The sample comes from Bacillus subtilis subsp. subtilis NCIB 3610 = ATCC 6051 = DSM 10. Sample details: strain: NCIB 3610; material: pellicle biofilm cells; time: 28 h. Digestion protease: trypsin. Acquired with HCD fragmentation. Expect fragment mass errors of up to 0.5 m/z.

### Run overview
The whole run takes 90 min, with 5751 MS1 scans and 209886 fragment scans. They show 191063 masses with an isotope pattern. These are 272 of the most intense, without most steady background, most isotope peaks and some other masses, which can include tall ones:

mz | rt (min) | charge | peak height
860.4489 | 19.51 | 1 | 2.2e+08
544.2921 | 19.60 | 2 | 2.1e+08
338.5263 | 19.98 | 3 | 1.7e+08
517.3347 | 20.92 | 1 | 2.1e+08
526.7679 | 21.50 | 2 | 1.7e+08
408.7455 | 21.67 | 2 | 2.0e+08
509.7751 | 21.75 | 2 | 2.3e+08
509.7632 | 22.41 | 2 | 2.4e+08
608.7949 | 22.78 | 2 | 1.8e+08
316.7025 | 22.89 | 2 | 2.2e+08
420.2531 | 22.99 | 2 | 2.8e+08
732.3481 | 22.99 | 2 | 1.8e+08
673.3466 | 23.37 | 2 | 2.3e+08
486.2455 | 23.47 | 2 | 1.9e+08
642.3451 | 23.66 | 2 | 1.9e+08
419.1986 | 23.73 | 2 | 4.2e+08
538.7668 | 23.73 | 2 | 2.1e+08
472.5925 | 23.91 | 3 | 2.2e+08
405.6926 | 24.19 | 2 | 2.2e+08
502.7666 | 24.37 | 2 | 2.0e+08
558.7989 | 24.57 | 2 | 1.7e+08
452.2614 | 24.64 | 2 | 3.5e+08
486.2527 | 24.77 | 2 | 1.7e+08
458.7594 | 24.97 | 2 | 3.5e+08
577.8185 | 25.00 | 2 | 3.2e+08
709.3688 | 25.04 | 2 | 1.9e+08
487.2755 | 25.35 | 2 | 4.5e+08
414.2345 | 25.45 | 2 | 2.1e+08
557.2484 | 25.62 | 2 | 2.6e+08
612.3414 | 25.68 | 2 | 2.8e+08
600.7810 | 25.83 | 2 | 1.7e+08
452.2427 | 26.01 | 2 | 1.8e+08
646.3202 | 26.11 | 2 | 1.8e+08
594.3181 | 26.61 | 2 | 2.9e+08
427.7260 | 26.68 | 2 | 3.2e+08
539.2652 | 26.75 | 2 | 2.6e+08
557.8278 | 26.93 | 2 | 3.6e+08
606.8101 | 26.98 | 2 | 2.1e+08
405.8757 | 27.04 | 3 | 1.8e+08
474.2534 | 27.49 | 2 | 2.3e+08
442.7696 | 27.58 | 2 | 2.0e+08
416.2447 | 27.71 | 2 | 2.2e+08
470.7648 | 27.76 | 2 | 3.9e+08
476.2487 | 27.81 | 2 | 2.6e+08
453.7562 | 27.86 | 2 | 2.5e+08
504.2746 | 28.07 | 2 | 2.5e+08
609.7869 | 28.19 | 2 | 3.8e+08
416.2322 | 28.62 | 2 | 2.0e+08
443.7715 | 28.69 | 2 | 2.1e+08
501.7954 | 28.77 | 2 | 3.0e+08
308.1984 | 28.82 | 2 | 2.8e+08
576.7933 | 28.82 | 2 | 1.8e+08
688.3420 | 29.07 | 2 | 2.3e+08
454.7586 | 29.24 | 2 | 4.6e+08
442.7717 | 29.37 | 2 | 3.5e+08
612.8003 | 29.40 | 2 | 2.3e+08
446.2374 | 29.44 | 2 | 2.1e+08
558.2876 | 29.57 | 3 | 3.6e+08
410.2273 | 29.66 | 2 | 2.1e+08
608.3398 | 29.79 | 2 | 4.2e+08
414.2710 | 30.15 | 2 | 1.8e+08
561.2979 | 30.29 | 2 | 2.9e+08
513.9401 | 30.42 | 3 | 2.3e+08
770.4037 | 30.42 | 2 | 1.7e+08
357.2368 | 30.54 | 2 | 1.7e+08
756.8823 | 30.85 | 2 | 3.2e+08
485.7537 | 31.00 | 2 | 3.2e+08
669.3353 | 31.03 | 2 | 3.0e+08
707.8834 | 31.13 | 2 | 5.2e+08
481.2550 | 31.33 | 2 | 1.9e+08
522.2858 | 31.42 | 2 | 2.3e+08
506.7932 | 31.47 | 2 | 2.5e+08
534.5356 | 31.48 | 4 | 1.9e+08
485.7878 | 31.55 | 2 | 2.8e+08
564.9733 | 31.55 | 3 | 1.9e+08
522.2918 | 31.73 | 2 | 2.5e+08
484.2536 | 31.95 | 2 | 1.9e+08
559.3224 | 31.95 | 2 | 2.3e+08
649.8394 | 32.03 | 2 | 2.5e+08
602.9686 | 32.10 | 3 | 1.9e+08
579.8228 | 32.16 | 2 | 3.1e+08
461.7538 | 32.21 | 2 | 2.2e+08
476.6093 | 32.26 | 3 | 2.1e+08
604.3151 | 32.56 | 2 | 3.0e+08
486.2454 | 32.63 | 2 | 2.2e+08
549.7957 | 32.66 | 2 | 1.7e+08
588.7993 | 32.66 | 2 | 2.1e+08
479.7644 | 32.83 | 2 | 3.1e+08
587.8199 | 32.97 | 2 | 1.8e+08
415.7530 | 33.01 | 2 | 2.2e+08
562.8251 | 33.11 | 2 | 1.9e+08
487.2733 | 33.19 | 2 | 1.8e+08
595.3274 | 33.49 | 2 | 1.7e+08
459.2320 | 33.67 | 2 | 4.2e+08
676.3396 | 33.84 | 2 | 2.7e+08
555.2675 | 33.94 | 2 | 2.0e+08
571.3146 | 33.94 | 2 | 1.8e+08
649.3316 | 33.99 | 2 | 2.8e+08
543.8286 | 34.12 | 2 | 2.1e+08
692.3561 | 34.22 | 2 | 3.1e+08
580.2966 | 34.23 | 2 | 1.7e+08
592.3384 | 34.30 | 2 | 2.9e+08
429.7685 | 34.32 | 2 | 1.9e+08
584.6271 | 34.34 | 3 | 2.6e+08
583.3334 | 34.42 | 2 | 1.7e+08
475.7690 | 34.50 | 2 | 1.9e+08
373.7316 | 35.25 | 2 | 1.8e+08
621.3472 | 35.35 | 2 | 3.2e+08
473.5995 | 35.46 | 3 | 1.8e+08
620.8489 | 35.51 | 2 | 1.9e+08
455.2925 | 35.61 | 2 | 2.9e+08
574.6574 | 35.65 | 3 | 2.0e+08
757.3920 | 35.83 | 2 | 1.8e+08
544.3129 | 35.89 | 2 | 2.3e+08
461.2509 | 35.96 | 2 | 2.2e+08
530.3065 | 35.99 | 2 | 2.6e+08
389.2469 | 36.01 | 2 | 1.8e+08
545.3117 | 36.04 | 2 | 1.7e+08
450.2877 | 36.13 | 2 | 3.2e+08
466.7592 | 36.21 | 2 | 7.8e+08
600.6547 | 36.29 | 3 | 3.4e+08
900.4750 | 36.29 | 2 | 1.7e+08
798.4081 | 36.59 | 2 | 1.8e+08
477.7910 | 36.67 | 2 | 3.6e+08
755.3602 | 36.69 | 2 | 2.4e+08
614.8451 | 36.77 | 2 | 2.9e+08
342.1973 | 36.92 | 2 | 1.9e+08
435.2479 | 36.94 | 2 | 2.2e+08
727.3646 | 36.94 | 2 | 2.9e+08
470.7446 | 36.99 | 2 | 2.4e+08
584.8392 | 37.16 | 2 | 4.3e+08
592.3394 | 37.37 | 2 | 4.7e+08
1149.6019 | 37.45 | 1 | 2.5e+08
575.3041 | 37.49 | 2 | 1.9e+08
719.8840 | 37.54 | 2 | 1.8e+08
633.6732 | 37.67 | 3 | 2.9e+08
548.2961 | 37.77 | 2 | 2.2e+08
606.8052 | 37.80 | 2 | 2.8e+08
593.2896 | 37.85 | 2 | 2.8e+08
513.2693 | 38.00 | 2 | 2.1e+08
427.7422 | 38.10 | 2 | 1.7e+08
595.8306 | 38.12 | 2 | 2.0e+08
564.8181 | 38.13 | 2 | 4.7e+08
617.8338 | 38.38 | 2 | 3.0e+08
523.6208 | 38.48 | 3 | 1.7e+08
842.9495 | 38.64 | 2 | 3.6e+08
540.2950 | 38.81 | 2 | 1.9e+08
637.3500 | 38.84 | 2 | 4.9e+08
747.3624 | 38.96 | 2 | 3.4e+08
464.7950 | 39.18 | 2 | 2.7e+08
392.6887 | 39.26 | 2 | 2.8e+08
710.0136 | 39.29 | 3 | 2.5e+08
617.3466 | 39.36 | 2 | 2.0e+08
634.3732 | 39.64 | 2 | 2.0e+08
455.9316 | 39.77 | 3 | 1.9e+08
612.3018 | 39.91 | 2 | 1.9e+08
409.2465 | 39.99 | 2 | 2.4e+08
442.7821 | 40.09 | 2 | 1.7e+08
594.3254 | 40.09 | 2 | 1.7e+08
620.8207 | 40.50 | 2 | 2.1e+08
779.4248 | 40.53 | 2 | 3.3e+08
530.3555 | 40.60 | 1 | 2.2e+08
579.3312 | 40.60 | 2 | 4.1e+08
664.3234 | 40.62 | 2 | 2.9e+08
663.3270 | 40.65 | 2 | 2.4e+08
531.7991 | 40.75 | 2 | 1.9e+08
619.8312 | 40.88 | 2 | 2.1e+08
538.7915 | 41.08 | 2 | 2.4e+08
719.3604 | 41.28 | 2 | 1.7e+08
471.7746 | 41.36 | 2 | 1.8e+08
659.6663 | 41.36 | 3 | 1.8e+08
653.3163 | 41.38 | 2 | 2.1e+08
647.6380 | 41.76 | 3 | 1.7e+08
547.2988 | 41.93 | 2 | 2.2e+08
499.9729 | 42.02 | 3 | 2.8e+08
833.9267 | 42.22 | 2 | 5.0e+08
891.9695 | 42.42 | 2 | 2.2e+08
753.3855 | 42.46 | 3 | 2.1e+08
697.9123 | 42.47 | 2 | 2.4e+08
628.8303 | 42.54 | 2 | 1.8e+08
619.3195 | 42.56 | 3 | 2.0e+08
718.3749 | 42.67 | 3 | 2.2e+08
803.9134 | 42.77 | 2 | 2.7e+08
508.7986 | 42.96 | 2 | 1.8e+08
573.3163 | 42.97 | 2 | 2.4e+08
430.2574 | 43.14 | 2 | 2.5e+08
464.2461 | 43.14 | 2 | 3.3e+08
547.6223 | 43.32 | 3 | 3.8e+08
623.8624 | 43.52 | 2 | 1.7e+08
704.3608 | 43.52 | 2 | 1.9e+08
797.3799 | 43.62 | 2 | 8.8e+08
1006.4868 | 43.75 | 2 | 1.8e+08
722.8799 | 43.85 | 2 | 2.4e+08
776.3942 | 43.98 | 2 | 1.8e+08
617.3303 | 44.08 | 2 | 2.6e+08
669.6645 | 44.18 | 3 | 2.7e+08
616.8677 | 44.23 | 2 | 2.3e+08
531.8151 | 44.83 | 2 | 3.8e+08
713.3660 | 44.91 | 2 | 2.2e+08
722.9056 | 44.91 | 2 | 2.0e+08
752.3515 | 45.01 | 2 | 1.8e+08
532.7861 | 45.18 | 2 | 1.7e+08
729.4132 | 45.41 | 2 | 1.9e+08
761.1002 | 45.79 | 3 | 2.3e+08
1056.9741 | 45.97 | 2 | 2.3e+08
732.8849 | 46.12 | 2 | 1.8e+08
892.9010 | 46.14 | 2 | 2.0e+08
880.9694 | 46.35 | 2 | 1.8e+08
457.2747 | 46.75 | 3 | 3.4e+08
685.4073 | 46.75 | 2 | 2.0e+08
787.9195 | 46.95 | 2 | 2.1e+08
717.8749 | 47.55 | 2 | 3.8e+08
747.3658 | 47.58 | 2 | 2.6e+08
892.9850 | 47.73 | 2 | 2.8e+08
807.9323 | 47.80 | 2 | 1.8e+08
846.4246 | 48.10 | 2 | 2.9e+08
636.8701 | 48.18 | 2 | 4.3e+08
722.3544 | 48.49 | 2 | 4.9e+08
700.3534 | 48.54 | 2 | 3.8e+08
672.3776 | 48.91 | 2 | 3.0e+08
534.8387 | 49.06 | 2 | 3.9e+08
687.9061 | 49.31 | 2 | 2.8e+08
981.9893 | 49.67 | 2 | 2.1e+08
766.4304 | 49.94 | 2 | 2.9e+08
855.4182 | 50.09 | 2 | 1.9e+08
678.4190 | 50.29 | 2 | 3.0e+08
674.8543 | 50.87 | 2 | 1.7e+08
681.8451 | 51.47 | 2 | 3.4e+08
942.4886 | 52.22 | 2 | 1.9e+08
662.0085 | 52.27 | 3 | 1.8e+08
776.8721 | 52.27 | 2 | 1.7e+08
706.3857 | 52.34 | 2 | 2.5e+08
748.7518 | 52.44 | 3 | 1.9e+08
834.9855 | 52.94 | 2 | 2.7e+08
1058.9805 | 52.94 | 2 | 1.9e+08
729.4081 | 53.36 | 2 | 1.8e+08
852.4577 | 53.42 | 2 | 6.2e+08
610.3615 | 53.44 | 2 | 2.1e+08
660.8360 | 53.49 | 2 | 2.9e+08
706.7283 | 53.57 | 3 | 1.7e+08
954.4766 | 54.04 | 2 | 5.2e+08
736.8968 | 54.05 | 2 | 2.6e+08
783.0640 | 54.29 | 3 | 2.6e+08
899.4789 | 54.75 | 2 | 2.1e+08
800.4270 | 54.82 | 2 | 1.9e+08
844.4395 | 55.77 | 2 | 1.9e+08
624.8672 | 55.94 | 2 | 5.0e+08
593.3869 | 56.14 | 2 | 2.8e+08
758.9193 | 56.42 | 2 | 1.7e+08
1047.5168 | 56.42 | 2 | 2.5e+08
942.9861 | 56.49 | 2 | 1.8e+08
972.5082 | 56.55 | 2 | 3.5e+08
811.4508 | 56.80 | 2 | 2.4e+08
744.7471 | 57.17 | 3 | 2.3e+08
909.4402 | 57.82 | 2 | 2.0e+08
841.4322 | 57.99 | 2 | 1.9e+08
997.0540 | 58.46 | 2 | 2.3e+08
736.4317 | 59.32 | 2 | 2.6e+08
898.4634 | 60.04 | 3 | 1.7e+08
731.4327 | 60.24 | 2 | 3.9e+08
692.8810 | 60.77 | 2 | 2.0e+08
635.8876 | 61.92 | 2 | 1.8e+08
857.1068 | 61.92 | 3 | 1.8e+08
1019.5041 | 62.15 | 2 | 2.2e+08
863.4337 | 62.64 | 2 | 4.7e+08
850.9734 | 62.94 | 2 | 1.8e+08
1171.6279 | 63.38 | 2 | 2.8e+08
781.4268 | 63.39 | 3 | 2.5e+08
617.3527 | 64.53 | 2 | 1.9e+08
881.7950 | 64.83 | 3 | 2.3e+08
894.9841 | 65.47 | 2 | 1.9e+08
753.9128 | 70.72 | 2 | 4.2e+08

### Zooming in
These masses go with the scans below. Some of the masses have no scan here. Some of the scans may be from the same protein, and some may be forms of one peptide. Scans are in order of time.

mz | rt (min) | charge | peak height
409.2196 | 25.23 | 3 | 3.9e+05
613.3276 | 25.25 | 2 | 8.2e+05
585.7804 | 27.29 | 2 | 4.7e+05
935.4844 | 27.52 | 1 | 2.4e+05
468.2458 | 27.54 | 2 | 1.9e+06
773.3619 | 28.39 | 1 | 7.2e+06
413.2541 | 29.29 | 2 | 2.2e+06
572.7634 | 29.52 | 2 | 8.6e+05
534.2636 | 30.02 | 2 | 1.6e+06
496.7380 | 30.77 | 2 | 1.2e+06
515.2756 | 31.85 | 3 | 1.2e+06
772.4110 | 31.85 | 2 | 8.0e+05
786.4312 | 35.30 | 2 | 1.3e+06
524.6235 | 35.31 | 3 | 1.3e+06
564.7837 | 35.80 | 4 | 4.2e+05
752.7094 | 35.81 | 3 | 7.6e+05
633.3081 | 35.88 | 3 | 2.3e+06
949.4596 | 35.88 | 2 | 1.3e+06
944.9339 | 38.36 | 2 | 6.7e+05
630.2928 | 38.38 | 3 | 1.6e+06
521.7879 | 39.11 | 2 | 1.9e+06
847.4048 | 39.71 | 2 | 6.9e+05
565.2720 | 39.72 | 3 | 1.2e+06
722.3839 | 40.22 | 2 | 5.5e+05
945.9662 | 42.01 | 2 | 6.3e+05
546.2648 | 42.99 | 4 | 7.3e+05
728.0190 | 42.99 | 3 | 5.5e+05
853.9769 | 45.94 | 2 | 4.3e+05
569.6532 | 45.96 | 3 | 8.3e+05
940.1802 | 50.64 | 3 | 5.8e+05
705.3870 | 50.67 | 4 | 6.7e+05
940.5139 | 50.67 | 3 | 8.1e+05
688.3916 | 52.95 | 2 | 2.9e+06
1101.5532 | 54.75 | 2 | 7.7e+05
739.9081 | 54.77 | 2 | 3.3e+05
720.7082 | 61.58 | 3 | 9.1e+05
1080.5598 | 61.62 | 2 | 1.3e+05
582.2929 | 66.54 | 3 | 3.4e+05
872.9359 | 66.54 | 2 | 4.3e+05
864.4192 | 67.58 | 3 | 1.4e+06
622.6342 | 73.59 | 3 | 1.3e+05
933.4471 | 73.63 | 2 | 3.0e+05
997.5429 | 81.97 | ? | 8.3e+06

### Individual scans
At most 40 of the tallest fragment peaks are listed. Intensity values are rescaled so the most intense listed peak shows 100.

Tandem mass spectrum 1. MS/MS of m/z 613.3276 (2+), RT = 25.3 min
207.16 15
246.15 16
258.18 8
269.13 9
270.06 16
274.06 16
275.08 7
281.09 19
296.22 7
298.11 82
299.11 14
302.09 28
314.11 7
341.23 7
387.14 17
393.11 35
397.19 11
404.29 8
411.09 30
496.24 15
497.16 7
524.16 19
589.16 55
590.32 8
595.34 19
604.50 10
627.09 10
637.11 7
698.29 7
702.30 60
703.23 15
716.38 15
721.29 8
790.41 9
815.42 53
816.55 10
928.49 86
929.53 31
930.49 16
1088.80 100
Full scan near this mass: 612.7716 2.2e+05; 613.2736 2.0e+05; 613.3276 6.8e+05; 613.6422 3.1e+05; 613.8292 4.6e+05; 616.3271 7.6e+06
Fragment ions: 404.29 [y(3)] | 589.16 [y(5)] | 702.30 [y(6)] | 815.42 [y(7)] | 928.49 [y(8)] | 298.11 [b(2)] | 411.09 [b(3)] | 524.16 [b(4)] | 387.14 [y(3)-NH3] | 393.11 [b(3)-H2O] | 270.06 [a(2)] | 496.24 [a(4)] | 604.50 [p-H2O^2] | 590.32 [y(5) iso1] | 703.23 [y(6) iso1] | 816.55 [y(7) iso1] | 929.53 [y(8) iso1]
Top hit: HC[Carbamidomethyl]LILGQTQR
How sure: firm

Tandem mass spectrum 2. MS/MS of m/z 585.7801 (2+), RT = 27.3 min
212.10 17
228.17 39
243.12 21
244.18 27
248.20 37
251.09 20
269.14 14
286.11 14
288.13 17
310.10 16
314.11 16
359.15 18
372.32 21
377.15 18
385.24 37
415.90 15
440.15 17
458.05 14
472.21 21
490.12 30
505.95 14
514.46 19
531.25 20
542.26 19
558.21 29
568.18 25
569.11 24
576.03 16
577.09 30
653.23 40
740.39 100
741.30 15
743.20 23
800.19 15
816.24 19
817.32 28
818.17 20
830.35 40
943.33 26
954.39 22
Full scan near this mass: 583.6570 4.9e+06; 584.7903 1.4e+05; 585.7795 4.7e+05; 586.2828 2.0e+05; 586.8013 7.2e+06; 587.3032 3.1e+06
Fragment ions: 248.20 [y(2)] | 377.15 [y(3)] | 490.12 [y(4)] | 653.23 [y(5)] | 740.39 [y(6)] | 954.39 [y(8)] | 359.15 [y(3)-H2O] | 472.21 [y(4)-H2O] | 314.11 [b(3)-H2O] | 741.30 [y(6) iso1]
Top hit: ESDVSYLETK
How sure: firm

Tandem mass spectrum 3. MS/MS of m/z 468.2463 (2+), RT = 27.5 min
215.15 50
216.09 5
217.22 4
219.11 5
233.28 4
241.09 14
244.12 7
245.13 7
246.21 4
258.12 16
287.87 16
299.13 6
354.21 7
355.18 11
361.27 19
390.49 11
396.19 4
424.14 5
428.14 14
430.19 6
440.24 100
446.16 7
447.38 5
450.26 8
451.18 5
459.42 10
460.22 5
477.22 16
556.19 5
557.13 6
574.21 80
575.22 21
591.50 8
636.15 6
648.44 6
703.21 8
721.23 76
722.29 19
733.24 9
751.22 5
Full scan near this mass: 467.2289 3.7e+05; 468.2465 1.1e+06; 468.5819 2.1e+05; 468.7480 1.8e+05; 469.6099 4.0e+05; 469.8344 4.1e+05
Fragment ions: 390.49 [y(3)] | 477.22 [y(4)] | 574.21 [y(5)] | 287.87 [y(5)^2] | 721.23 [y(6)] | 361.27 [y(6)^2] | 215.15 [b(2)] | 258.12 [y(2)-H2O] | 556.19 [y(5)-H2O] | 575.22 [y(5) iso1] | 722.29 [y(6) iso1]
Top hit: TLFPSNEK
How sure: firm

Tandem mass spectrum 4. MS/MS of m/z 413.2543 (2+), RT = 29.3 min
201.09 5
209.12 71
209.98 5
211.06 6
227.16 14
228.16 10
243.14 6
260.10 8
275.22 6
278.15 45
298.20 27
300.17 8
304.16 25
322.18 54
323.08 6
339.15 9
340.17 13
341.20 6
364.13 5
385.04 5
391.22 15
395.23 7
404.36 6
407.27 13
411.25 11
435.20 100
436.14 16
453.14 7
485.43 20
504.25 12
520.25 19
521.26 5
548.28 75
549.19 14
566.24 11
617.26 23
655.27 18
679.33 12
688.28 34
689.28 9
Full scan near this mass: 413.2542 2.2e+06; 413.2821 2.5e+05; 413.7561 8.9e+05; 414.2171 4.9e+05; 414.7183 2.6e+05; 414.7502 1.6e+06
Fragment ions: 278.15 [y(2)] | 391.22 [y(3)] | 504.25 [y(4)] | 617.26 [y(5)] | 688.28 [y(6)] | 209.12 [b(2)] | 322.18 [b(3)] | 435.20 [b(4)] | 548.28 [b(5)] | 679.33 [b(6)] | 340.17 [b(6)^2] | 260.10 [y(2)-H2O] | 304.16 [b(3)-H2O] | 404.36 [p-H2O^2] | 436.14 [b(4) iso1] | 549.19 [b(5) iso1] | 689.28 [y(6) iso1]
Top hit: HAILLMK
How sure: firm

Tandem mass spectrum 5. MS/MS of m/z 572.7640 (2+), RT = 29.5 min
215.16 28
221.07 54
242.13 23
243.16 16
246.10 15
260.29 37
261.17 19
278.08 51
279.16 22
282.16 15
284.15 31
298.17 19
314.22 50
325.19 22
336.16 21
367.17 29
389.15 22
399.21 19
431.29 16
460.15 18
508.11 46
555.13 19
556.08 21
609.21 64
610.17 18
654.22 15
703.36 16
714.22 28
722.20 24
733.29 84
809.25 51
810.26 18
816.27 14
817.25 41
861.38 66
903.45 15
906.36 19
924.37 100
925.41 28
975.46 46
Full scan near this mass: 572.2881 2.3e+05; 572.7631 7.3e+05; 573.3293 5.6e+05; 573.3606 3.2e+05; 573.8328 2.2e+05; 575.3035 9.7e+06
Fragment ions: 278.08 [y(2)] | 508.11 [y(4)] | 609.21 [y(5)] | 722.20 [y(6)] | 809.25 [y(7)] | 924.37 [y(8)] | 221.07 [b(2)] | 336.16 [b(3)] | 389.15 [y(3)-H2O] | 906.36 [y(8)-H2O] | 610.17 [y(5) iso1] | 810.26 [y(7) iso1] | 925.41 [y(8) iso1]
Top hit: GYDSLTTEMK
How sure: firm

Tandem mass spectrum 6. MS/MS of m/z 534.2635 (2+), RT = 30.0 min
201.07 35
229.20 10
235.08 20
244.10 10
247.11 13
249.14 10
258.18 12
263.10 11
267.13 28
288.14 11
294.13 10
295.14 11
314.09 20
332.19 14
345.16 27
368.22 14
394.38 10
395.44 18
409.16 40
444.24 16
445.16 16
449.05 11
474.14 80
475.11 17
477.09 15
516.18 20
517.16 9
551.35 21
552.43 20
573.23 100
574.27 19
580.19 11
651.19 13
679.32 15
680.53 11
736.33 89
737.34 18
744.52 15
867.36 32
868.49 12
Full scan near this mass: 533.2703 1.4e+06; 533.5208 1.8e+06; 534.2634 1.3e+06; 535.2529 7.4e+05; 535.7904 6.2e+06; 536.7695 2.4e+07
Fragment ions: 345.16 [y(3)] | 474.14 [y(4)] | 573.23 [y(5)] | 736.33 [y(6)] | 867.36 [y(7)] | 201.07 [b(2)] | 332.19 [b(3)] | 314.09 [b(3)-H2O] | 477.09 [b(4)-H2O] | 475.11 [y(4) iso1] | 574.27 [y(5) iso1] | 737.34 [y(6) iso1] | 868.49 [y(7) iso1]
Top hit: EAMYVEAVR
How sure: firm

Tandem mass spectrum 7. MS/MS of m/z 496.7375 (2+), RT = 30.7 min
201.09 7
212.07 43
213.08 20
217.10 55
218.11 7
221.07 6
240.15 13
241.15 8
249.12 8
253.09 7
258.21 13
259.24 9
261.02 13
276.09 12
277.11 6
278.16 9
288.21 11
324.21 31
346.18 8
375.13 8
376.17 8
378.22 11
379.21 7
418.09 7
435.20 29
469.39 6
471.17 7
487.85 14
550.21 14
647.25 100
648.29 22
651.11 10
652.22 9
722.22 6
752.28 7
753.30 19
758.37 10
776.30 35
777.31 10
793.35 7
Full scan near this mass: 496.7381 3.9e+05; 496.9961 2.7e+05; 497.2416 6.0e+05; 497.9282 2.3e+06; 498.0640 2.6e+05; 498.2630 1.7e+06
Fragment ions: 288.21 [y(2)] | 435.20 [y(3)] | 550.21 [y(4)] | 276.09 [y(4)^2] | 647.25 [y(5)] | 324.21 [y(5)^2] | 776.30 [y(6)] | 217.10 [b(2)] | 346.18 [b(3)] | 418.09 [y(3)-NH3] | 758.37 [y(6)-H2O] | 487.85 [p-H2O^2] | 648.29 [y(5) iso1] | 777.31 [y(6) iso1]
Top hit: SEEPDFIR
How sure: firm

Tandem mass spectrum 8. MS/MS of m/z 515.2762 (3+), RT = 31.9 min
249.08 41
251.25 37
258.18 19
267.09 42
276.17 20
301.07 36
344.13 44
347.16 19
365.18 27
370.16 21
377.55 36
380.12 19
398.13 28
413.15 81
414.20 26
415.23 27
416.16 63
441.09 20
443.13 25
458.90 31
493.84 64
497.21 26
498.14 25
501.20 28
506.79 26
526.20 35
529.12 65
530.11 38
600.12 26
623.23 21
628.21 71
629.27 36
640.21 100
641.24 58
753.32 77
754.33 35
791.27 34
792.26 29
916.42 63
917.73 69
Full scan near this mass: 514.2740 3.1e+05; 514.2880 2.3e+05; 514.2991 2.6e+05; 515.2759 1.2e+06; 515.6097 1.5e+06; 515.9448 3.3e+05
Fragment ions: 276.17 [y(2)] | 413.15 [y(3)] | 526.20 [y(4)] | 640.21 [y(5)] | 753.32 [y(6)] | 377.55 [y(6)^2] | 916.42 [y(7)] | 458.90 [y(7)^2] | 415.23 [y(10)^3] | 301.07 [b(3)] | 416.16 [b(4)] | 529.12 [b(5)] | 628.21 [b(6)] | 791.27 [b(7)] | 623.23 [y(5)-NH3] | 398.13 [b(4)-H2O] | 414.20 [y(3) iso1] | 629.27 [b(6) iso1] | 754.33 [y(6) iso1]
Top hit: GKDDIVYLNLHEK
How sure: firm

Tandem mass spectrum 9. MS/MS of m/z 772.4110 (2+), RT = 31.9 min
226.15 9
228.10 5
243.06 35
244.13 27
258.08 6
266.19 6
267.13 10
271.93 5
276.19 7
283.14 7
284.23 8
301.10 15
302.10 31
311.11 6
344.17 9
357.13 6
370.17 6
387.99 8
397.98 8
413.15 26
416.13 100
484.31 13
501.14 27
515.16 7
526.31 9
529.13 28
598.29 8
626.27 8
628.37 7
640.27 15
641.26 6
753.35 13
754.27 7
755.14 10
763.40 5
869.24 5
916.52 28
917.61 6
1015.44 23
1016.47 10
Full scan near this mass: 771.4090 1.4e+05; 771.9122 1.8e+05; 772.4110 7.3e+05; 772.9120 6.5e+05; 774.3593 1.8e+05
Same neutral mass as scan 8, in a different charge state and at about the same time. Shared peaks include scan 8's b(5), b(6), y(2), y(3), y(4), y(5), y(6) and y(7).
Fragment ions: 276.19 [y(2)] | 413.15 [y(3)] | 526.31 [y(4)] | 640.27 [y(5)] | 753.35 [y(6)] | 916.52 [y(7)] | 1015.44 [y(8)] | 301.10 [b(3)] | 416.13 [b(4)] | 529.13 [b(5)] | 628.37 [b(6)] | 258.08 [y(2)-H2O] | 283.14 [b(3)-H2O] | 397.98 [b(4)-H2O] | 501.14 [a(5)] | 641.26 [y(5) iso1] | 754.27 [y(6) iso1] | 917.61 [y(7) iso1] | 1016.47 [y(8) iso1]
Top hit: GKDDIVYLNLHEK
How sure: firm

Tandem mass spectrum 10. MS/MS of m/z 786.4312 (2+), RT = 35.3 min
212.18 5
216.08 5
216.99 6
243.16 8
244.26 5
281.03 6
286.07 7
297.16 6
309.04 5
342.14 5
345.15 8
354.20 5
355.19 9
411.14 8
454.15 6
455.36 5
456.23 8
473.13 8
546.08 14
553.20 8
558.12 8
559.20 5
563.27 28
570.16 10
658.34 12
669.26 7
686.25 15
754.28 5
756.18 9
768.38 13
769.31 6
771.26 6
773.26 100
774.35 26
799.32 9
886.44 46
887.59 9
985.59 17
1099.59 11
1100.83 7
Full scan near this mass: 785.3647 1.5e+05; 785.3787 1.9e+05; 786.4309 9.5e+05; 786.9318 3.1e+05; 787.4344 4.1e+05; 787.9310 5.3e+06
Fragment ions: 563.27 [y(4)] | 773.26 [y(6)] | 886.44 [y(7)] | 985.59 [y(8)] | 1099.59 [y(9)] | 216.08 [b(2)] | 345.15 [b(3)] | 473.13 [b(4)] | 686.25 [b(6)] | 799.32 [b(7)] | 286.07 [y(2)-NH3] | 658.34 [y(5)-H2O] | 456.23 [b(4)-NH3] | 570.16 [b(5)-NH3] | 669.26 [b(6)-NH3] | 774.35 [y(6) iso1] | 887.59 [y(7) iso1]
Top hit: KSEQNVIPLPYQR
How sure: firm

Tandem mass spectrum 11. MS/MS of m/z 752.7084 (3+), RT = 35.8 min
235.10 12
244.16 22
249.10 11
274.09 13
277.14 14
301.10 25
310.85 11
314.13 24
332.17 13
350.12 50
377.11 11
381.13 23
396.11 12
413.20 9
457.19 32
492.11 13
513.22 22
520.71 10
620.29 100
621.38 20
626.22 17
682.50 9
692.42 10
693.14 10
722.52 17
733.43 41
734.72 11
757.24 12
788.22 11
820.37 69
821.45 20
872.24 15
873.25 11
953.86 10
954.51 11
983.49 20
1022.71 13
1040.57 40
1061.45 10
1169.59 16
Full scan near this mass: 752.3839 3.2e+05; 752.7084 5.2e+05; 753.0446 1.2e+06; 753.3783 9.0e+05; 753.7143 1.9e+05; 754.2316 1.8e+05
Fragment ions: 244.16 [y(2)] | 457.19 [y(4)] | 620.29 [y(5)] | 310.85 [y(5)^2] | 733.43 [y(6)] | 820.37 [y(7)] | 983.49 [y(8)] | 1040.57 [y(9)] | 520.71 [y(9)^2] | 1169.59 [y(10)] | 693.14 [y(12)^2] | 953.86 [y(16)^2] | 1022.71 [y(17)^2] | 350.12 [b(3)] | 513.22 [b(4)] | 626.22 [b(5)] | 757.24 [b(6)] | 332.17 [b(3)-H2O] | 872.24 [b(7) or y(15)^2] | 621.38 [y(5) iso1] | 821.45 [y(7) iso1]
Top hit: IVHYLMDQSEGYSIYGRPK
How sure: firm

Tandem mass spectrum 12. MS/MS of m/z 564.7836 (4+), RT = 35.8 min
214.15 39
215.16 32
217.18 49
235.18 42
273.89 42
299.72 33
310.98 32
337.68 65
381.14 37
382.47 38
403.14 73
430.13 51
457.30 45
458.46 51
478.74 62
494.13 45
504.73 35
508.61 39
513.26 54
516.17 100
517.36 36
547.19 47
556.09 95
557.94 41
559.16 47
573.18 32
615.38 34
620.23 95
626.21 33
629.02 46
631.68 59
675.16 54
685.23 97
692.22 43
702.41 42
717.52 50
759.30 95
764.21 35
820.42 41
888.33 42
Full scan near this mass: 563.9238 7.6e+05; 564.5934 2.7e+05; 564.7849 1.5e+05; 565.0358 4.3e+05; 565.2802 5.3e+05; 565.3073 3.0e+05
Same neutral mass as scan 11, at another charge and at about the same time. Recurring here: that scan's b(4), b(5), y(4), y(5) and y(7).
Fragment ions: 457.30 [y(4)] | 620.23 [y(5)] | 820.42 [y(7)] | 629.02 [y(11)^2] | 513.26 [b(4)] | 626.21 [b(5)]
Top hit: IVHYLMDQSEGYSIYGRPK
How sure: good

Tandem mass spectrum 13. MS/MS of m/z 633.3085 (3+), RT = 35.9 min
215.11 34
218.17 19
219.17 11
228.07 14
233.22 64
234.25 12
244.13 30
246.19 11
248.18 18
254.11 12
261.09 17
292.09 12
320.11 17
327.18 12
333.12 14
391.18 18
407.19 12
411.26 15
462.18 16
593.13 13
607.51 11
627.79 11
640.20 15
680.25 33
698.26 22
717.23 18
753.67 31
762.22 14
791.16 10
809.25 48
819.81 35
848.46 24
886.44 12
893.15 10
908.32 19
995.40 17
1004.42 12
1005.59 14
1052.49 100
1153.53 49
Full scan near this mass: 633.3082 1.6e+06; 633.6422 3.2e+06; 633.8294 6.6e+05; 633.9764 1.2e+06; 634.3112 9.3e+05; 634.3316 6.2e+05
Fragment ions: 248.18 [y(2)] | 411.26 [y(3)] | 640.20 [y(5)] | 753.67 [y(6)] | 1004.42 [y(8)] | 698.26 [y(11)^2] | 762.22 [y(12)^2] | 819.81 [y(13)^2] | 893.15 [y(14)^2] | 261.09 [b(2)] | 607.51 [y(10)-H2O^2] | 233.22 [a(2)]
Top hit: LFDQYQVNHINDYTK
How sure: firm

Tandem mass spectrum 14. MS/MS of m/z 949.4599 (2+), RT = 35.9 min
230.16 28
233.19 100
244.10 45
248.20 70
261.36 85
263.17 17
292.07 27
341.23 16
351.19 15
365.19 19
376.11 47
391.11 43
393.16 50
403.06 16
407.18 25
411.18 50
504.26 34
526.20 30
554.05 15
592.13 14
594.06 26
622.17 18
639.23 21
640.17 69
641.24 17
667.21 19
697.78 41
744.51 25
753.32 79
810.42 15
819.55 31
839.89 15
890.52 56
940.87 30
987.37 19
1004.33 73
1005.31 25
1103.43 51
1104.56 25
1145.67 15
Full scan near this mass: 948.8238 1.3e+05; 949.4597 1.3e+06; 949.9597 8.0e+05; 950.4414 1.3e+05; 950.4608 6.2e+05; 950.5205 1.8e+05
The same neutral mass as scan 13, at another charge and at about the same time. Recurring here: scan 13's b(2), y(2), y(3), y(5), y(6), y(8), y(11)^2 and y(13)^2.
Fragment ions: 248.20 [y(2)] | 411.18 [y(3)] | 526.20 [y(4)] | 640.17 [y(5)] | 753.32 [y(6)] | 890.52 [y(7)] | 1004.33 [y(8)] | 1103.43 [y(9)] | 697.78 [y(11)^2] | 819.55 [y(13)^2] | 261.36 [b(2)] | 376.11 [b(3)] | 504.26 [b(4)] | 667.21 [b(5)] | 1145.67 [b(9)] | 744.51 [b(12)^2] | 230.16 [y(2)-H2O] | 622.17 [y(5)-H2O] | 987.37 [y(8)-NH3] | 810.42 [y(13)-H2O^2] | 233.19 [a(2)] | 639.23 [a(5)] | 641.24 [y(5) iso1] | 1005.31 [y(8) iso1] | 1104.56 [y(9) iso1]
Top hit: LFDQYQVNHINDYTK
How sure: firm

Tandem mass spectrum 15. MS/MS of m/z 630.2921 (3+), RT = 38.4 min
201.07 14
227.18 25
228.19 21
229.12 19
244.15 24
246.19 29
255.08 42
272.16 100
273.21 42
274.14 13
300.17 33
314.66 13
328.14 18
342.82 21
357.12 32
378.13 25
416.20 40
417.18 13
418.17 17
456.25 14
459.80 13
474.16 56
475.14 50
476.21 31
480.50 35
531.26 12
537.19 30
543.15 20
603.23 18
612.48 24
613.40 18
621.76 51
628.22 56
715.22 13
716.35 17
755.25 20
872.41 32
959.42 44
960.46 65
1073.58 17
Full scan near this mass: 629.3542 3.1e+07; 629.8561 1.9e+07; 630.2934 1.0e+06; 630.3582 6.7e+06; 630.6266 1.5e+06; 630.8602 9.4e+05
Fragment ions: 416.20 [y(3)] | 531.26 [y(4)] | 628.22 [y(5)] | 314.66 [y(5)^2] | 872.41 [y(7)] | 603.23 [y(10)^2] | 201.07 [b(3)^2] | 537.19 [b(4)] | 342.82 [b(5)^2] | 755.25 [b(6)] | 459.80 [b(7)^2] | 378.13 [b(6)^2 or b(9)^3] | 417.18 [y(3) iso1]
Top hit: DHFHFAYVDEPDLQR
How sure: firm

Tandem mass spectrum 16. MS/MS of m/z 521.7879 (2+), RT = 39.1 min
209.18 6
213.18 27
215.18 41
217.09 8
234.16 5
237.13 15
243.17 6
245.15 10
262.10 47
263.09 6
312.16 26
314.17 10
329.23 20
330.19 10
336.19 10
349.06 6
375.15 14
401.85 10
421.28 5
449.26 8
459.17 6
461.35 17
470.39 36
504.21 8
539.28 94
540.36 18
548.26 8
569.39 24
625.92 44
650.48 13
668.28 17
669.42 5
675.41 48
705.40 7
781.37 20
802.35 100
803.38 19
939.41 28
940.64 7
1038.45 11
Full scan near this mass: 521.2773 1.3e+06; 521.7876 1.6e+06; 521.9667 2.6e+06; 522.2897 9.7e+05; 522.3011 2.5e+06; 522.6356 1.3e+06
Fragment ions: 329.23 [y(3)] | 539.28 [y(5)] | 668.28 [y(6)] | 781.37 [y(7)] | 262.10 [b(2)] | 375.15 [b(3)] | 504.21 [b(4)] | 312.16 [y(3)-NH3] | 245.15 [b(2)-NH3] | 234.16 [a(2)] | 540.36 [y(5) iso1] | 669.42 [y(6) iso1]
Top hit: FNLEPIPGR
How sure: firm

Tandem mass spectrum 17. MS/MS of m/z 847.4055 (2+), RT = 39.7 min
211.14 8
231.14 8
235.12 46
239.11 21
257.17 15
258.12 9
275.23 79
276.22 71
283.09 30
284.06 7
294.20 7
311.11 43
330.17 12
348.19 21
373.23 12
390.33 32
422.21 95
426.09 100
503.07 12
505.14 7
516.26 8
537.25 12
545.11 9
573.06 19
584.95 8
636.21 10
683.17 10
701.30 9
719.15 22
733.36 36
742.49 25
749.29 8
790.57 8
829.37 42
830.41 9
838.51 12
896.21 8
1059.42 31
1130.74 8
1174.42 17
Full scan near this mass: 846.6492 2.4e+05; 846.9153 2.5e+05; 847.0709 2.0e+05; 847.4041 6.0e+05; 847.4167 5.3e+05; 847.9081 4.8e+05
Fragment ions: 390.33 [y(3)] | 505.14 [y(4)] | 636.21 [y(5)] | 749.29 [y(6)] | 1059.42 [y(8)] | 1174.42 [y(9)] | 742.49 [y(12)^2] | 790.57 [y(13)^2] | 211.14 [b(2)] | 348.19 [b(3)] | 373.23 [y(3)-NH3] | 733.36 [y(12)-H2O^2] | 330.17 [b(3)-H2O] | 838.51 [p-H2O^2]
Top hit: LPHTADYFLMDQSR
How sure: firm

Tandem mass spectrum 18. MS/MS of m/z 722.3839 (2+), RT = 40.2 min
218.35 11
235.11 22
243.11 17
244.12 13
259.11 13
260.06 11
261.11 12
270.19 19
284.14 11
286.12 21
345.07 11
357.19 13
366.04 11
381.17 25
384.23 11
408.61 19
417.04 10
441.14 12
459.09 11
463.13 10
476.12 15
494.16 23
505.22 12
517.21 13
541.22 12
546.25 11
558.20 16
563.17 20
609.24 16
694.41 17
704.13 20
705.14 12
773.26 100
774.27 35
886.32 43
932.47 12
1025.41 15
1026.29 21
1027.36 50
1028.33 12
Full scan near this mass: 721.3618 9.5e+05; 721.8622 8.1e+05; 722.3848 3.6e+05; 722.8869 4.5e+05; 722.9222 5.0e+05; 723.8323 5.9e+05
Compared with scan 10, this peptide measures about 128.09 Da lighter. Shared peaks include that scan's y(4), y(6) and y(7). Shifted by that mass: scan 10's b(4) to 345.07 (b(3) here), b(6) to 558.20 (b(5) here).
Fragment ions: 563.17 [y(4)] | 773.26 [y(6)] | 886.32 [y(7)] | 345.07 [b(3)] | 459.09 [b(4)] | 558.20 [b(5)] | 286.12 [y(2)-NH3] | 546.25 [y(4)-NH3] | 441.14 [b(4)-H2O] | 541.22 [b(5)-NH3] | 774.27 [y(6) iso1]
Top hit: SEQNVIPLPYQR
How sure: good

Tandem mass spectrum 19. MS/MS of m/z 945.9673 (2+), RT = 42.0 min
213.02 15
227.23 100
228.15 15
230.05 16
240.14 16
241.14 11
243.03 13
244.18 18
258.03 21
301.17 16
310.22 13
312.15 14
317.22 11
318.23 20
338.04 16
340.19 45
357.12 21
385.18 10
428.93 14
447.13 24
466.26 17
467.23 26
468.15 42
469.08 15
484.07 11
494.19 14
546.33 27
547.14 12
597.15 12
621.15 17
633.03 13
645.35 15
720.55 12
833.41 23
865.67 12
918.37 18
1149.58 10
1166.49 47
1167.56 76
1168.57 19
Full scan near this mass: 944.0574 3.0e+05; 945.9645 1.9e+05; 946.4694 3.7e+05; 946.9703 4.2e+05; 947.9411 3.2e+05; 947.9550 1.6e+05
Fragment ions: 318.23 [y(3)] | 447.13 [y(4)] | 546.33 [y(5)] | 645.35 [y(6)] | 1166.49 [y(11)] | 258.03 [b(2)] | 484.07 [b(4)] | 597.15 [b(5)] | 301.17 [y(3)-NH3] | 1149.58 [y(11)-NH3] | 240.14 [b(2)-H2O] | 338.04 [b(3)-NH3] | 466.26 [b(4)-H2O] | 467.23 [b(4)-NH3] | 230.05 [a(2)] | 547.14 [y(5) iso1]
Top hit: QEPEIQPGFGYVVENGK
How sure: firm

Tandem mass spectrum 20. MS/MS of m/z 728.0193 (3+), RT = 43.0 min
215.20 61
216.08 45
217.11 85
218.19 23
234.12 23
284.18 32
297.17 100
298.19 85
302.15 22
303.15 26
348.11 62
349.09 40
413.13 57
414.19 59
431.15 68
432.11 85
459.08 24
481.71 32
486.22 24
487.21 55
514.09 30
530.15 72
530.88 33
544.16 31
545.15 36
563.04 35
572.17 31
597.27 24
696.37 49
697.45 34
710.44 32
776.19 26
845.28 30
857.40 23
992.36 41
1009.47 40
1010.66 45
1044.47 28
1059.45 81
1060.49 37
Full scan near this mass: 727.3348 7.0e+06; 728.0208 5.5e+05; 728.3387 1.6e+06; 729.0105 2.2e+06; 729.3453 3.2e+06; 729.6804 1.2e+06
Fragment ions: 234.12 [y(2)] | 597.27 [y(5)] | 1059.45 [y(10)] | 530.15 [y(10)^2] | 459.08 [b(4)] | 572.17 [b(5)] | 776.19 [b(7)] | 432.11 [b(8)^2] | 1010.66 [b(9)] | 845.28 [b(8)-H2O] | 1060.49 [y(10) iso1]
Top hit: SYAHLGFSFIPGGNHSEFSK
How sure: good

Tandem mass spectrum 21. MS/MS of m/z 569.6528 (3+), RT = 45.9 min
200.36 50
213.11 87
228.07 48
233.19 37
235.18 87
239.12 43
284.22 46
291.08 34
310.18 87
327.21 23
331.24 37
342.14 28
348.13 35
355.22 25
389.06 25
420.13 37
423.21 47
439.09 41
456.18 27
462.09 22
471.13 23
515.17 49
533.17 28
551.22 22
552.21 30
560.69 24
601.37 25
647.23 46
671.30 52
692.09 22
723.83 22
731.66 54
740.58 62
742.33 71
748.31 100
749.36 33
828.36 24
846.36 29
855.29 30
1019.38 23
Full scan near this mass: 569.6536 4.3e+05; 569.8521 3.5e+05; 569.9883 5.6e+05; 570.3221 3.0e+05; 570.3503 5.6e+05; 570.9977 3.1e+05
Fragment ions: 291.08 [y(3)] | 420.13 [y(4)] | 533.17 [y(5)] | 647.23 [y(6)] | 748.31 [y(7)] | 1019.38 [y(10)] | 692.09 [y(13)^2] | 740.58 [y(14)^2] | 228.07 [b(2)] | 462.09 [b(4)] | 846.36 [b(8)] | 671.30 [b(6)-NH3] | 828.36 [b(8)-H2O] | 471.13 [b(9)-H2O^2] | 749.36 [y(7) iso1]
Top hit: NIPHLLGTITNIEGSK
How sure: firm

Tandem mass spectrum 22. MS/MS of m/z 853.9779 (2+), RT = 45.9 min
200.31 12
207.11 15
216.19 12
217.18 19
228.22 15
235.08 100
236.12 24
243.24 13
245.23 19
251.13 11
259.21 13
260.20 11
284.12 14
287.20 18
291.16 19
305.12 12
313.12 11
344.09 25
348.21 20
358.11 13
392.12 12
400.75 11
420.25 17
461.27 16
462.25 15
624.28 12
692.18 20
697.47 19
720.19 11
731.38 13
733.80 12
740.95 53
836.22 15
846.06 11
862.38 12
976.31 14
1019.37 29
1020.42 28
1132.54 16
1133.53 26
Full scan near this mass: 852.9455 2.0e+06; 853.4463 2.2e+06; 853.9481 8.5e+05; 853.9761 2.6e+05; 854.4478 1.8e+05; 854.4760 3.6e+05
Same neutral mass as scan 21, at another charge and at about the same time. Shared peaks include scan 21's b(2), y(3), y(4), y(10) and y(13)^2.
Fragment ions: 291.16 [y(3)] | 420.25 [y(4)] | 1019.37 [y(10)] | 1132.54 [y(11)] | 692.18 [y(13)^2] | 228.22 [b(2)] | 216.19 [y(2)-H2O] | 217.18 [y(2)-NH3] | 200.31 [a(2)] | 731.38 [y(7)-NH3 or y(14)-H2O^2]
Top hit: NIPHLLGTITNIEGSK
How sure: firm

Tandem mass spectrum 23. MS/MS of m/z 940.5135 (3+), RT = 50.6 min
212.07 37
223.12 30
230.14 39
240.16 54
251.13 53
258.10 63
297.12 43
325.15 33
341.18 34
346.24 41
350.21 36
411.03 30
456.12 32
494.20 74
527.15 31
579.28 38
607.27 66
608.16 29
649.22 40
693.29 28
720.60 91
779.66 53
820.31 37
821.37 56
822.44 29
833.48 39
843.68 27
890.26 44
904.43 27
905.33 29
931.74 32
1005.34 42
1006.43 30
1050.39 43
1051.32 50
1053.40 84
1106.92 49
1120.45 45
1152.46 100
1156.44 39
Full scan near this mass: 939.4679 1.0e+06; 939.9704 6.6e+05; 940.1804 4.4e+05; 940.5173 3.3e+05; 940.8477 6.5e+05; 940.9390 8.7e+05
Fragment ions: 649.22 [y(5)] | 325.15 [y(5)^2] | 890.26 [y(7)] | 1005.34 [y(8)] | 1120.45 [y(9)] | 779.66 [y(14)^2] | 843.68 [y(15)^2] | 1050.39 [y(19)^2] | 1106.92 [y(20)^2] | 258.10 [b(3)] | 494.20 [b(5)] | 607.27 [b(6)] | 833.48 [b(8)] | 904.43 [b(9)] | 693.29 [y(12)-H2O^2] | 905.33 [y(25)-H2O^3] | 230.14 [a(3)] | 608.16 [b(6) iso1] | 1006.43 [y(8) iso1]
Top hit: SLGVHLILATQKPGGIIDDQIWSNSR selected as M+1
How sure: good

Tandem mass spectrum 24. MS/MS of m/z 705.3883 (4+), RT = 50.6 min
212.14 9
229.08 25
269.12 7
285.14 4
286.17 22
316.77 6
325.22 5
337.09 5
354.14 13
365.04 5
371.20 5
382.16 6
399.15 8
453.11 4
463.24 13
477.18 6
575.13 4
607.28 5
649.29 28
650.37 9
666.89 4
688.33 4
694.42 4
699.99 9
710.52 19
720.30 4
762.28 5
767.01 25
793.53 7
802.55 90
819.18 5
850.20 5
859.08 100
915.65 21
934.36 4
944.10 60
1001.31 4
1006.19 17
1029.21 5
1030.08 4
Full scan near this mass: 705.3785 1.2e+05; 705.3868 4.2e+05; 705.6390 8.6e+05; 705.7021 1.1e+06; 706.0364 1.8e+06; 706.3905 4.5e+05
Fragment ions: 463.24 [y(4)] | 649.29 [y(5)] | 325.22 [y(5)^2] | 762.28 [y(6)] | 607.28 [b(6)] | 720.30 [b(7)] | 793.53 [b(16)^2] | 850.20 [b(17)^2] | 1029.21 [b(20)^2] | 650.37 [y(5) iso1]
Top hit: SLGVHLILATQKPGGIIDDQIWSNSR
How sure: good

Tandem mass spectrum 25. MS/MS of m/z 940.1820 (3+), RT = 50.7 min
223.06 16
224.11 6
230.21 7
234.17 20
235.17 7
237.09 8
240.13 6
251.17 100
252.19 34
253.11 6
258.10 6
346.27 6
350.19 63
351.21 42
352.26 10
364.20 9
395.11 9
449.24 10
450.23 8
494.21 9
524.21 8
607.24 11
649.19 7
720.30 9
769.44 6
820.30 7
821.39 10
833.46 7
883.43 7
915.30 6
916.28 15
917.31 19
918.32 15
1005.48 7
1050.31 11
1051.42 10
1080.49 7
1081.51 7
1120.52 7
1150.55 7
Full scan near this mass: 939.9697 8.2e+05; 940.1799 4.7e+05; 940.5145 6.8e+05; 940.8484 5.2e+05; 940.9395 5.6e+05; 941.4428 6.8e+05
Same neutral mass as scan 24, at another charge and at about the same time. Recurring here: scan 24's b(6), b(7) and y(5).
Fragment ions: 649.19 [y(5)] | 1120.52 [y(9)] | 1050.31 [y(19)^2] | 821.39 [y(22)^3] | 258.10 [b(3)] | 494.21 [b(5)] | 607.24 [b(6)] | 720.30 [b(7)] | 833.46 [b(8)] | 240.13 [b(3)-H2O]
Top hit: SLGVHLILATQKPGGIIDDQIWSNSR
How sure: good

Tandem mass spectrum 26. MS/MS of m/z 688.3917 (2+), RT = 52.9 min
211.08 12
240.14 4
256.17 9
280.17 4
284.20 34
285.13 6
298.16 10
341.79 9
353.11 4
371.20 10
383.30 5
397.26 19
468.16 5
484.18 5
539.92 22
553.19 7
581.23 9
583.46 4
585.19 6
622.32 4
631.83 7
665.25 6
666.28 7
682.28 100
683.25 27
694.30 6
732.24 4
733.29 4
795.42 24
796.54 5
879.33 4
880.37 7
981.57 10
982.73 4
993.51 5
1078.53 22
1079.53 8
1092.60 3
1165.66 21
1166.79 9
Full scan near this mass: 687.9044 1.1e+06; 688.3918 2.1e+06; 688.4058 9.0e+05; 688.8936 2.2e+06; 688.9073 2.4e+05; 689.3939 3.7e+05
Fragment ions: 585.19 [y(5)] | 682.28 [y(6)] | 341.79 [y(6)^2] | 795.42 [y(7)] | 981.57 [y(8)] | 1078.53 [y(9)] | 539.92 [y(9)^2] | 1165.66 [y(10)] | 583.46 [y(10)^2] | 631.83 [y(11)^2] | 211.08 [b(2)] | 298.16 [b(3)] | 581.23 [b(5)] | 694.30 [b(6)] | 665.25 [y(6)-NH3] | 280.17 [b(3)-H2O] | 553.19 [a(5)] | 666.28 [a(6)] | 683.25 [y(6) iso1] | 796.54 [y(7) iso1] | 982.73 [y(8) iso1] | 1079.53 [y(9) iso1] | 1166.79 [y(10) iso1]
Top hit: LPSPWLPPLAER
How sure: firm

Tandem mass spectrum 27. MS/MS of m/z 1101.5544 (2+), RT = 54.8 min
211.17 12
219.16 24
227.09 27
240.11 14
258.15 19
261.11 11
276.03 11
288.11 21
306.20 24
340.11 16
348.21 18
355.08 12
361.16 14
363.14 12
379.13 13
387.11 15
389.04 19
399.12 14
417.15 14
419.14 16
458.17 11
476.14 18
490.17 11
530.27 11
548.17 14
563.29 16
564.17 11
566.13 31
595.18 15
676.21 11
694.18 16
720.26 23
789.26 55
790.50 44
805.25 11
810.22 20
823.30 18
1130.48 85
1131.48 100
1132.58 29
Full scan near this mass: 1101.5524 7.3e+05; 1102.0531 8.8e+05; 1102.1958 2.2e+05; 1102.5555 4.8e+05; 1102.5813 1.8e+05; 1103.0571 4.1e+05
Fragment ions: 276.03 [y(2)] | 363.14 [y(3)] | 476.14 [y(4)] | 563.29 [y(5)] | 789.26 [y(7)] | 1130.48 [y(10)] | 219.16 [b(2)] | 306.20 [b(3)] | 566.13 [b(5)] | 694.18 [b(6)] | 258.15 [y(2)-H2O] | 458.17 [y(4)-H2O] | 288.11 [b(3)-H2O] | 419.14 [b(4)-H2O] | 548.17 [b(5)-H2O] | 676.21 [b(6)-H2O]
Top hit: FASMEQPAPIPMLPESLSTR
How sure: firm

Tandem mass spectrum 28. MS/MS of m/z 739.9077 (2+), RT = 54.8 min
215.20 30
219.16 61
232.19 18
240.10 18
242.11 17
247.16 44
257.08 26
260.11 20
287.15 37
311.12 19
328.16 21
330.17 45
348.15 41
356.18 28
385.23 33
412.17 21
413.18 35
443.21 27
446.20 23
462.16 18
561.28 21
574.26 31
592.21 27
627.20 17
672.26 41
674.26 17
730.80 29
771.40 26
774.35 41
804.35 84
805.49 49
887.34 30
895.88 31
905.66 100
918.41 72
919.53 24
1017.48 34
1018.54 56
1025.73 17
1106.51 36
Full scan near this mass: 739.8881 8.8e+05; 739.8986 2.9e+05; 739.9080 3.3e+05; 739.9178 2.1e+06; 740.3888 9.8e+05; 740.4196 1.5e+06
Fragment ions: 446.20 [y(4)] | 918.41 [y(8)] | 1017.48 [y(9)] | 462.16 [b(4)] | 561.28 [y(5) or b(5)] | 674.26 [y(6) or b(6)] | 730.80 [p-H2O^2] | 919.53 [y(8) iso1]
Top hit: FSQVVLMIDGITR
How sure: good

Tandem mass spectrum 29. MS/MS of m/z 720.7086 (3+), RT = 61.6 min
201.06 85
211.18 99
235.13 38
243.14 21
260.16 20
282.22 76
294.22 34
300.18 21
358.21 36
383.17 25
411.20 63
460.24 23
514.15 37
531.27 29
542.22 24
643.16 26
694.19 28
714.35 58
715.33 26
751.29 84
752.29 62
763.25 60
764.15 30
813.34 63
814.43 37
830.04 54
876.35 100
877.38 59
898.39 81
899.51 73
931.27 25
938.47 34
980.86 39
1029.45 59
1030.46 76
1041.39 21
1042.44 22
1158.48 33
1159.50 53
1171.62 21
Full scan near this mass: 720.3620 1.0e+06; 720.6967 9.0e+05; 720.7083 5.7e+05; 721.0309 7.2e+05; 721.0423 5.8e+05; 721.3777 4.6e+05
Fragment ions: 260.16 [y(2)] | 460.24 [y(4)] | 938.47 [y(8)] | 830.04 [y(14)^2] | 931.27 [y(16)^2] | 980.86 [y(17)^2] | 201.06 [b(2)] | 300.18 [b(3)] | 243.14 [y(2)-NH3]
Top hit: AEVAMPHLFLISDEFAELK
How sure: good

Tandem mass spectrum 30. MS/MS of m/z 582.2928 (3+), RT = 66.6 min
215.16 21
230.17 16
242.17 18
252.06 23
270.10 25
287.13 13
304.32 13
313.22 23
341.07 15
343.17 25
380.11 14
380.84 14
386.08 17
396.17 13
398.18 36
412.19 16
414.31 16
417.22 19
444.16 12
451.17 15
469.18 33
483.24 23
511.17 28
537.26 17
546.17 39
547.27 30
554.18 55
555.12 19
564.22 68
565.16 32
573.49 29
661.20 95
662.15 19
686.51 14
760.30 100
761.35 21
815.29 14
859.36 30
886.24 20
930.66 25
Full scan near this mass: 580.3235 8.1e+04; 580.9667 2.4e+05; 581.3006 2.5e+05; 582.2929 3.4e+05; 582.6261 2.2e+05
Fragment ions: 304.32 [y(2)] | 417.22 [y(3)] | 546.17 [y(4)] | 661.20 [y(5)] | 760.30 [y(6)] | 380.84 [y(6)^2] | 859.36 [y(7)] | 215.16 [b(2)] | 343.17 [b(3)] | 444.16 [b(4)] | 886.24 [b(8)] | 287.13 [y(2)-NH3 or b(5)^2] | 815.29 [b(7) or y(14)^2] | 662.15 [y(5) iso1] | 761.35 [y(6) iso1]
Top hit: DVQTEIEAVVDEIER
How sure: firm

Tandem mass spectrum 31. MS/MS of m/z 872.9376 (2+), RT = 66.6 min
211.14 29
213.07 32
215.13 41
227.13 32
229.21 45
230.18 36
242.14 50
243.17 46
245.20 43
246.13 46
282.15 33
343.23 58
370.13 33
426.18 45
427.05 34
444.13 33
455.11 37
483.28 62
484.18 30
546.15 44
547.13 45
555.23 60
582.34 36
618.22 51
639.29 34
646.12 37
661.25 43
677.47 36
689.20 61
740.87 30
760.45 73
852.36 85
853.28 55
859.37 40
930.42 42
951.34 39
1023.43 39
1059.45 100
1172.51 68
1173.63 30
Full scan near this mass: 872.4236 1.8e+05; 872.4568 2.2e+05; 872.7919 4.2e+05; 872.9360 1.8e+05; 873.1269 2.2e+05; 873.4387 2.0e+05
Same neutral mass as scan 30, in a different charge state and at about the same time. The peaks in common include that scan's b(2), b(3), b(4), y(4), y(5), y(6) and y(7).
Fragment ions: 546.15 [y(4)] | 661.25 [y(5)] | 760.45 [y(6)] | 859.37 [y(7)] | 930.42 [y(8)] | 1059.45 [y(9)] | 1172.51 [y(10)] | 215.13 [b(2)] | 343.23 [b(3)] | 444.13 [b(4)] | 426.18 [b(4)-H2O] | 1173.63 [y(10) iso1]
Top hit: DVQTEIEAVVDEIER
How sure: firm

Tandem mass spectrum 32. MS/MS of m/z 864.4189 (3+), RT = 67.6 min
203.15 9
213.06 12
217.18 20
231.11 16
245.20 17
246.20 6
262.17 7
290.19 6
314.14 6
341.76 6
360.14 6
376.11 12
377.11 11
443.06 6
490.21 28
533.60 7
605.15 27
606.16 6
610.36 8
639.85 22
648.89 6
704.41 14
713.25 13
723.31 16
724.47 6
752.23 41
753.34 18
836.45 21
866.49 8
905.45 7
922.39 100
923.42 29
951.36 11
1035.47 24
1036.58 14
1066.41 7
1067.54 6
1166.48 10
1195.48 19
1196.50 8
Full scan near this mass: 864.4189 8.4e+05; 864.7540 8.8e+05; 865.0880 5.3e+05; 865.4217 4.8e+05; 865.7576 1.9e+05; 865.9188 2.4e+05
Fragment ions: 290.19 [y(2)] | 490.21 [y(4)] | 605.15 [y(5)] | 752.23 [y(6)] | 922.39 [y(8)] | 1035.47 [y(9)] | 1166.48 [y(10)] | 231.11 [b(2)] | 610.36 [b(5)] | 723.31 [b(6)] | 836.45 [b(7)] | 951.36 [b(8)] | 1066.41 [b(9)] | 533.60 [b(9)^2] | 1195.48 [b(10)] | 713.25 [b(12)^2] | 905.45 [y(8)-NH3] | 213.06 [b(2)-H2O] | 704.41 [b(12)-H2O^2] | 203.15 [a(2)] | 639.85 [b(11)-H2O^2 or y(11)-NH3^2] | 606.16 [y(5) iso1] | 724.47 [b(6) iso1] | 753.34 [y(6) iso1] | 923.42 [y(8) iso1] | 1036.58 [y(9) iso1] | 1196.50 [b(10) iso1]
Top hit: VMLEHLIDDETEMIGLFDSIDR
How sure: firm

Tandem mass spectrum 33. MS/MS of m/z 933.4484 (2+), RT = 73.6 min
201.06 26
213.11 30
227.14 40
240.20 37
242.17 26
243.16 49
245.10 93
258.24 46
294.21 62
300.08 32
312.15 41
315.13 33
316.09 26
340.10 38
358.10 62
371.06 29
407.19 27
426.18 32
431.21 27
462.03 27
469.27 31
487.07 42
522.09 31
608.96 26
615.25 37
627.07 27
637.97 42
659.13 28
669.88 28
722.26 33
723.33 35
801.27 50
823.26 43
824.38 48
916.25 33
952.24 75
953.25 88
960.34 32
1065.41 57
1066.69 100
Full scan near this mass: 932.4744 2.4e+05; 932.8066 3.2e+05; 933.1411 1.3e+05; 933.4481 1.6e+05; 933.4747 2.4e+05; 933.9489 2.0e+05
Fragment ions: 294.21 [y(2)] | 407.19 [y(3)] | 522.09 [y(4)] | 722.26 [y(6)] | 823.26 [y(7)] | 952.24 [y(8)] | 1065.41 [y(9)] | 245.10 [b(2)] | 358.10 [b(3)] | 487.07 [b(4)] | 615.25 [b(5)] | 801.27 [b(6)] | 340.10 [b(3)-H2O]
Top hit: EDIEQWIETAEDIFK
How sure: firm

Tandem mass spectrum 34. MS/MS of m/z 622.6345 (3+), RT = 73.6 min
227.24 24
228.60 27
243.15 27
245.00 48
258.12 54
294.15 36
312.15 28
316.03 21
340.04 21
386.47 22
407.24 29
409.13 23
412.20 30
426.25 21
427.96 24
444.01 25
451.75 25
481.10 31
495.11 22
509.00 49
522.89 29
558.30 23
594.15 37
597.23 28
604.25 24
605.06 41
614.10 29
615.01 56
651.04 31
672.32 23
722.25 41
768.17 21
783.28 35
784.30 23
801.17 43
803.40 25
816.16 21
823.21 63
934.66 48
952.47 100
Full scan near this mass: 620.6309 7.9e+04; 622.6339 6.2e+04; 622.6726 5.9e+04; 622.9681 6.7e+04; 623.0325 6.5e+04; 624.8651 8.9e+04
Same neutral mass as scan 33, in a different charge state and at about the same time. Shared peaks include that scan's b(2), b(5), b(6), y(2), y(3), y(6), y(7) and y(8).
Fragment ions: 294.15 [y(2)] | 407.24 [y(3)] | 651.04 [y(5)] | 722.25 [y(6)] | 823.21 [y(7)] | 412.20 [y(7)^2] | 952.47 [y(8)] | 245.00 [b(2)] | 615.01 [b(5)] | 801.17 [b(6)] | 340.04 [b(3)-H2O] | 597.23 [b(5)-H2O] | 783.28 [b(6)-H2O] | 784.30 [b(6)-H2O iso1]
Top hit: EDIEQWIETAEDIFK
How sure: firm

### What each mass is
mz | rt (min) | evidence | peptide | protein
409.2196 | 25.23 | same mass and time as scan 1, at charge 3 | HC[Carbamidomethyl]LILGQTQR | yukB
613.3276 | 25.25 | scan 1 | HC[Carbamidomethyl]LILGQTQR | yukB
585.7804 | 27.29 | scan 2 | ESDVSYLETK | yukB
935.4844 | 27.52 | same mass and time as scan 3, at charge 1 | TLFPSNEK | yukB
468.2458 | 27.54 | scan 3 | TLFPSNEK | yukB
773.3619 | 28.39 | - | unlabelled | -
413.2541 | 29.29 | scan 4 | HAILLMK | yukB
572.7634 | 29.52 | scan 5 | GYDSLTTEMK | yukB
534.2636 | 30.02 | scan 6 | EAMYVEAVR | yukB
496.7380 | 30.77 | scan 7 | SEEPDFIR | yukB
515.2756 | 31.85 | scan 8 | GKDDIVYLNLHEK | yukB
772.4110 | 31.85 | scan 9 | GKDDIVYLNLHEK | yukB
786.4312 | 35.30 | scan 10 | KSEQNVIPLPYQR | yukB
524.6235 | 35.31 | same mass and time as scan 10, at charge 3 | KSEQNVIPLPYQR | yukB
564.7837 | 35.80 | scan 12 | IVHYLMDQSEGYSIYGRPK | yukB
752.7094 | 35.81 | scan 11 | IVHYLMDQSEGYSIYGRPK | yukB
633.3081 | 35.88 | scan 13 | LFDQYQVNHINDYTK | yukB
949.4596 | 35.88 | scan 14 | LFDQYQVNHINDYTK | yukB
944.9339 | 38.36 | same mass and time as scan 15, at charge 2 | DHFHFAYVDEPDLQR | yukB
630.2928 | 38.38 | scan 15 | DHFHFAYVDEPDLQR | yukB
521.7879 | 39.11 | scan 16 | FNLEPIPGR | yukB
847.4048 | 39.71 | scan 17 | LPHTADYFLMDQSR | yukB
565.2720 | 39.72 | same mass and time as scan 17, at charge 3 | LPHTADYFLMDQSR | yukB
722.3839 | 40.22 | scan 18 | SEQNVIPLPYQR | yukB
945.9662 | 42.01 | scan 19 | QEPEIQPGFGYVVENGK | yukB
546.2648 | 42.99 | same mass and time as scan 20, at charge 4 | SYAHLGFSFIPGGNHSEFSK | yukB
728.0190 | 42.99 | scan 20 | SYAHLGFSFIPGGNHSEFSK | yukB
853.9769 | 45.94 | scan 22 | NIPHLLGTITNIEGSK | yukB
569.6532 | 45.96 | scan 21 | NIPHLLGTITNIEGSK | yukB
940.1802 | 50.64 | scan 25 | SLGVHLILATQKPGGIIDDQIWSNSR | yukB
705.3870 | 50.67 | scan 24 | SLGVHLILATQKPGGIIDDQIWSNSR | yukB
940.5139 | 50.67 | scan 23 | SLGVHLILATQKPGGIIDDQIWSNSR selected as M+1 | yukB
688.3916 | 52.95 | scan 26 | LPSPWLPPLAER | yukB
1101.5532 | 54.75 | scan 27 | FASMEQPAPIPMLPESLSTR | yukB
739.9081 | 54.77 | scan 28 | FSQVVLMIDGITR | yukB
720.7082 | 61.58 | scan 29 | AEVAMPHLFLISDEFAELK | yukB
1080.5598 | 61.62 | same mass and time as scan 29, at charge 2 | AEVAMPHLFLISDEFAELK | yukB
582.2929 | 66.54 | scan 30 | DVQTEIEAVVDEIER | yukB
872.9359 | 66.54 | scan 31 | DVQTEIEAVVDEIER | yukB
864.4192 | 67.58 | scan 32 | VMLEHLIDDETEMIGLFDSIDR | yukB
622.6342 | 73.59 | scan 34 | EDIEQWIETAEDIFK | yukB
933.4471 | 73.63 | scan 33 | EDIEQWIETAEDIFK | yukB
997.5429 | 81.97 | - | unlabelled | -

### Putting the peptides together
- Scans 1, 2, 3, 4, 5, 6, 7, 8, 9, 10, 11, 12, 13, 14, 15, 16, 17, 18, 19, 20, 21, 22, 23, 24, 25, 26, 27, 28, 29, 30, 31, 32, 33 and 34: 26 peptides of ESX secretion system protein YukB (yukB, C0SPA7). These scans cover residues 660-672, 726-741, 761-775, 782-808, 819-844, 931-945, 955-966, 970-992, 1054-1067, 1166-1193, 1233-1252, 1288-1297, 1305-1326, 1334-1358, 1361-1369, 1378-1390, 1409-1438 and 1442-1478 of its 1495 residues.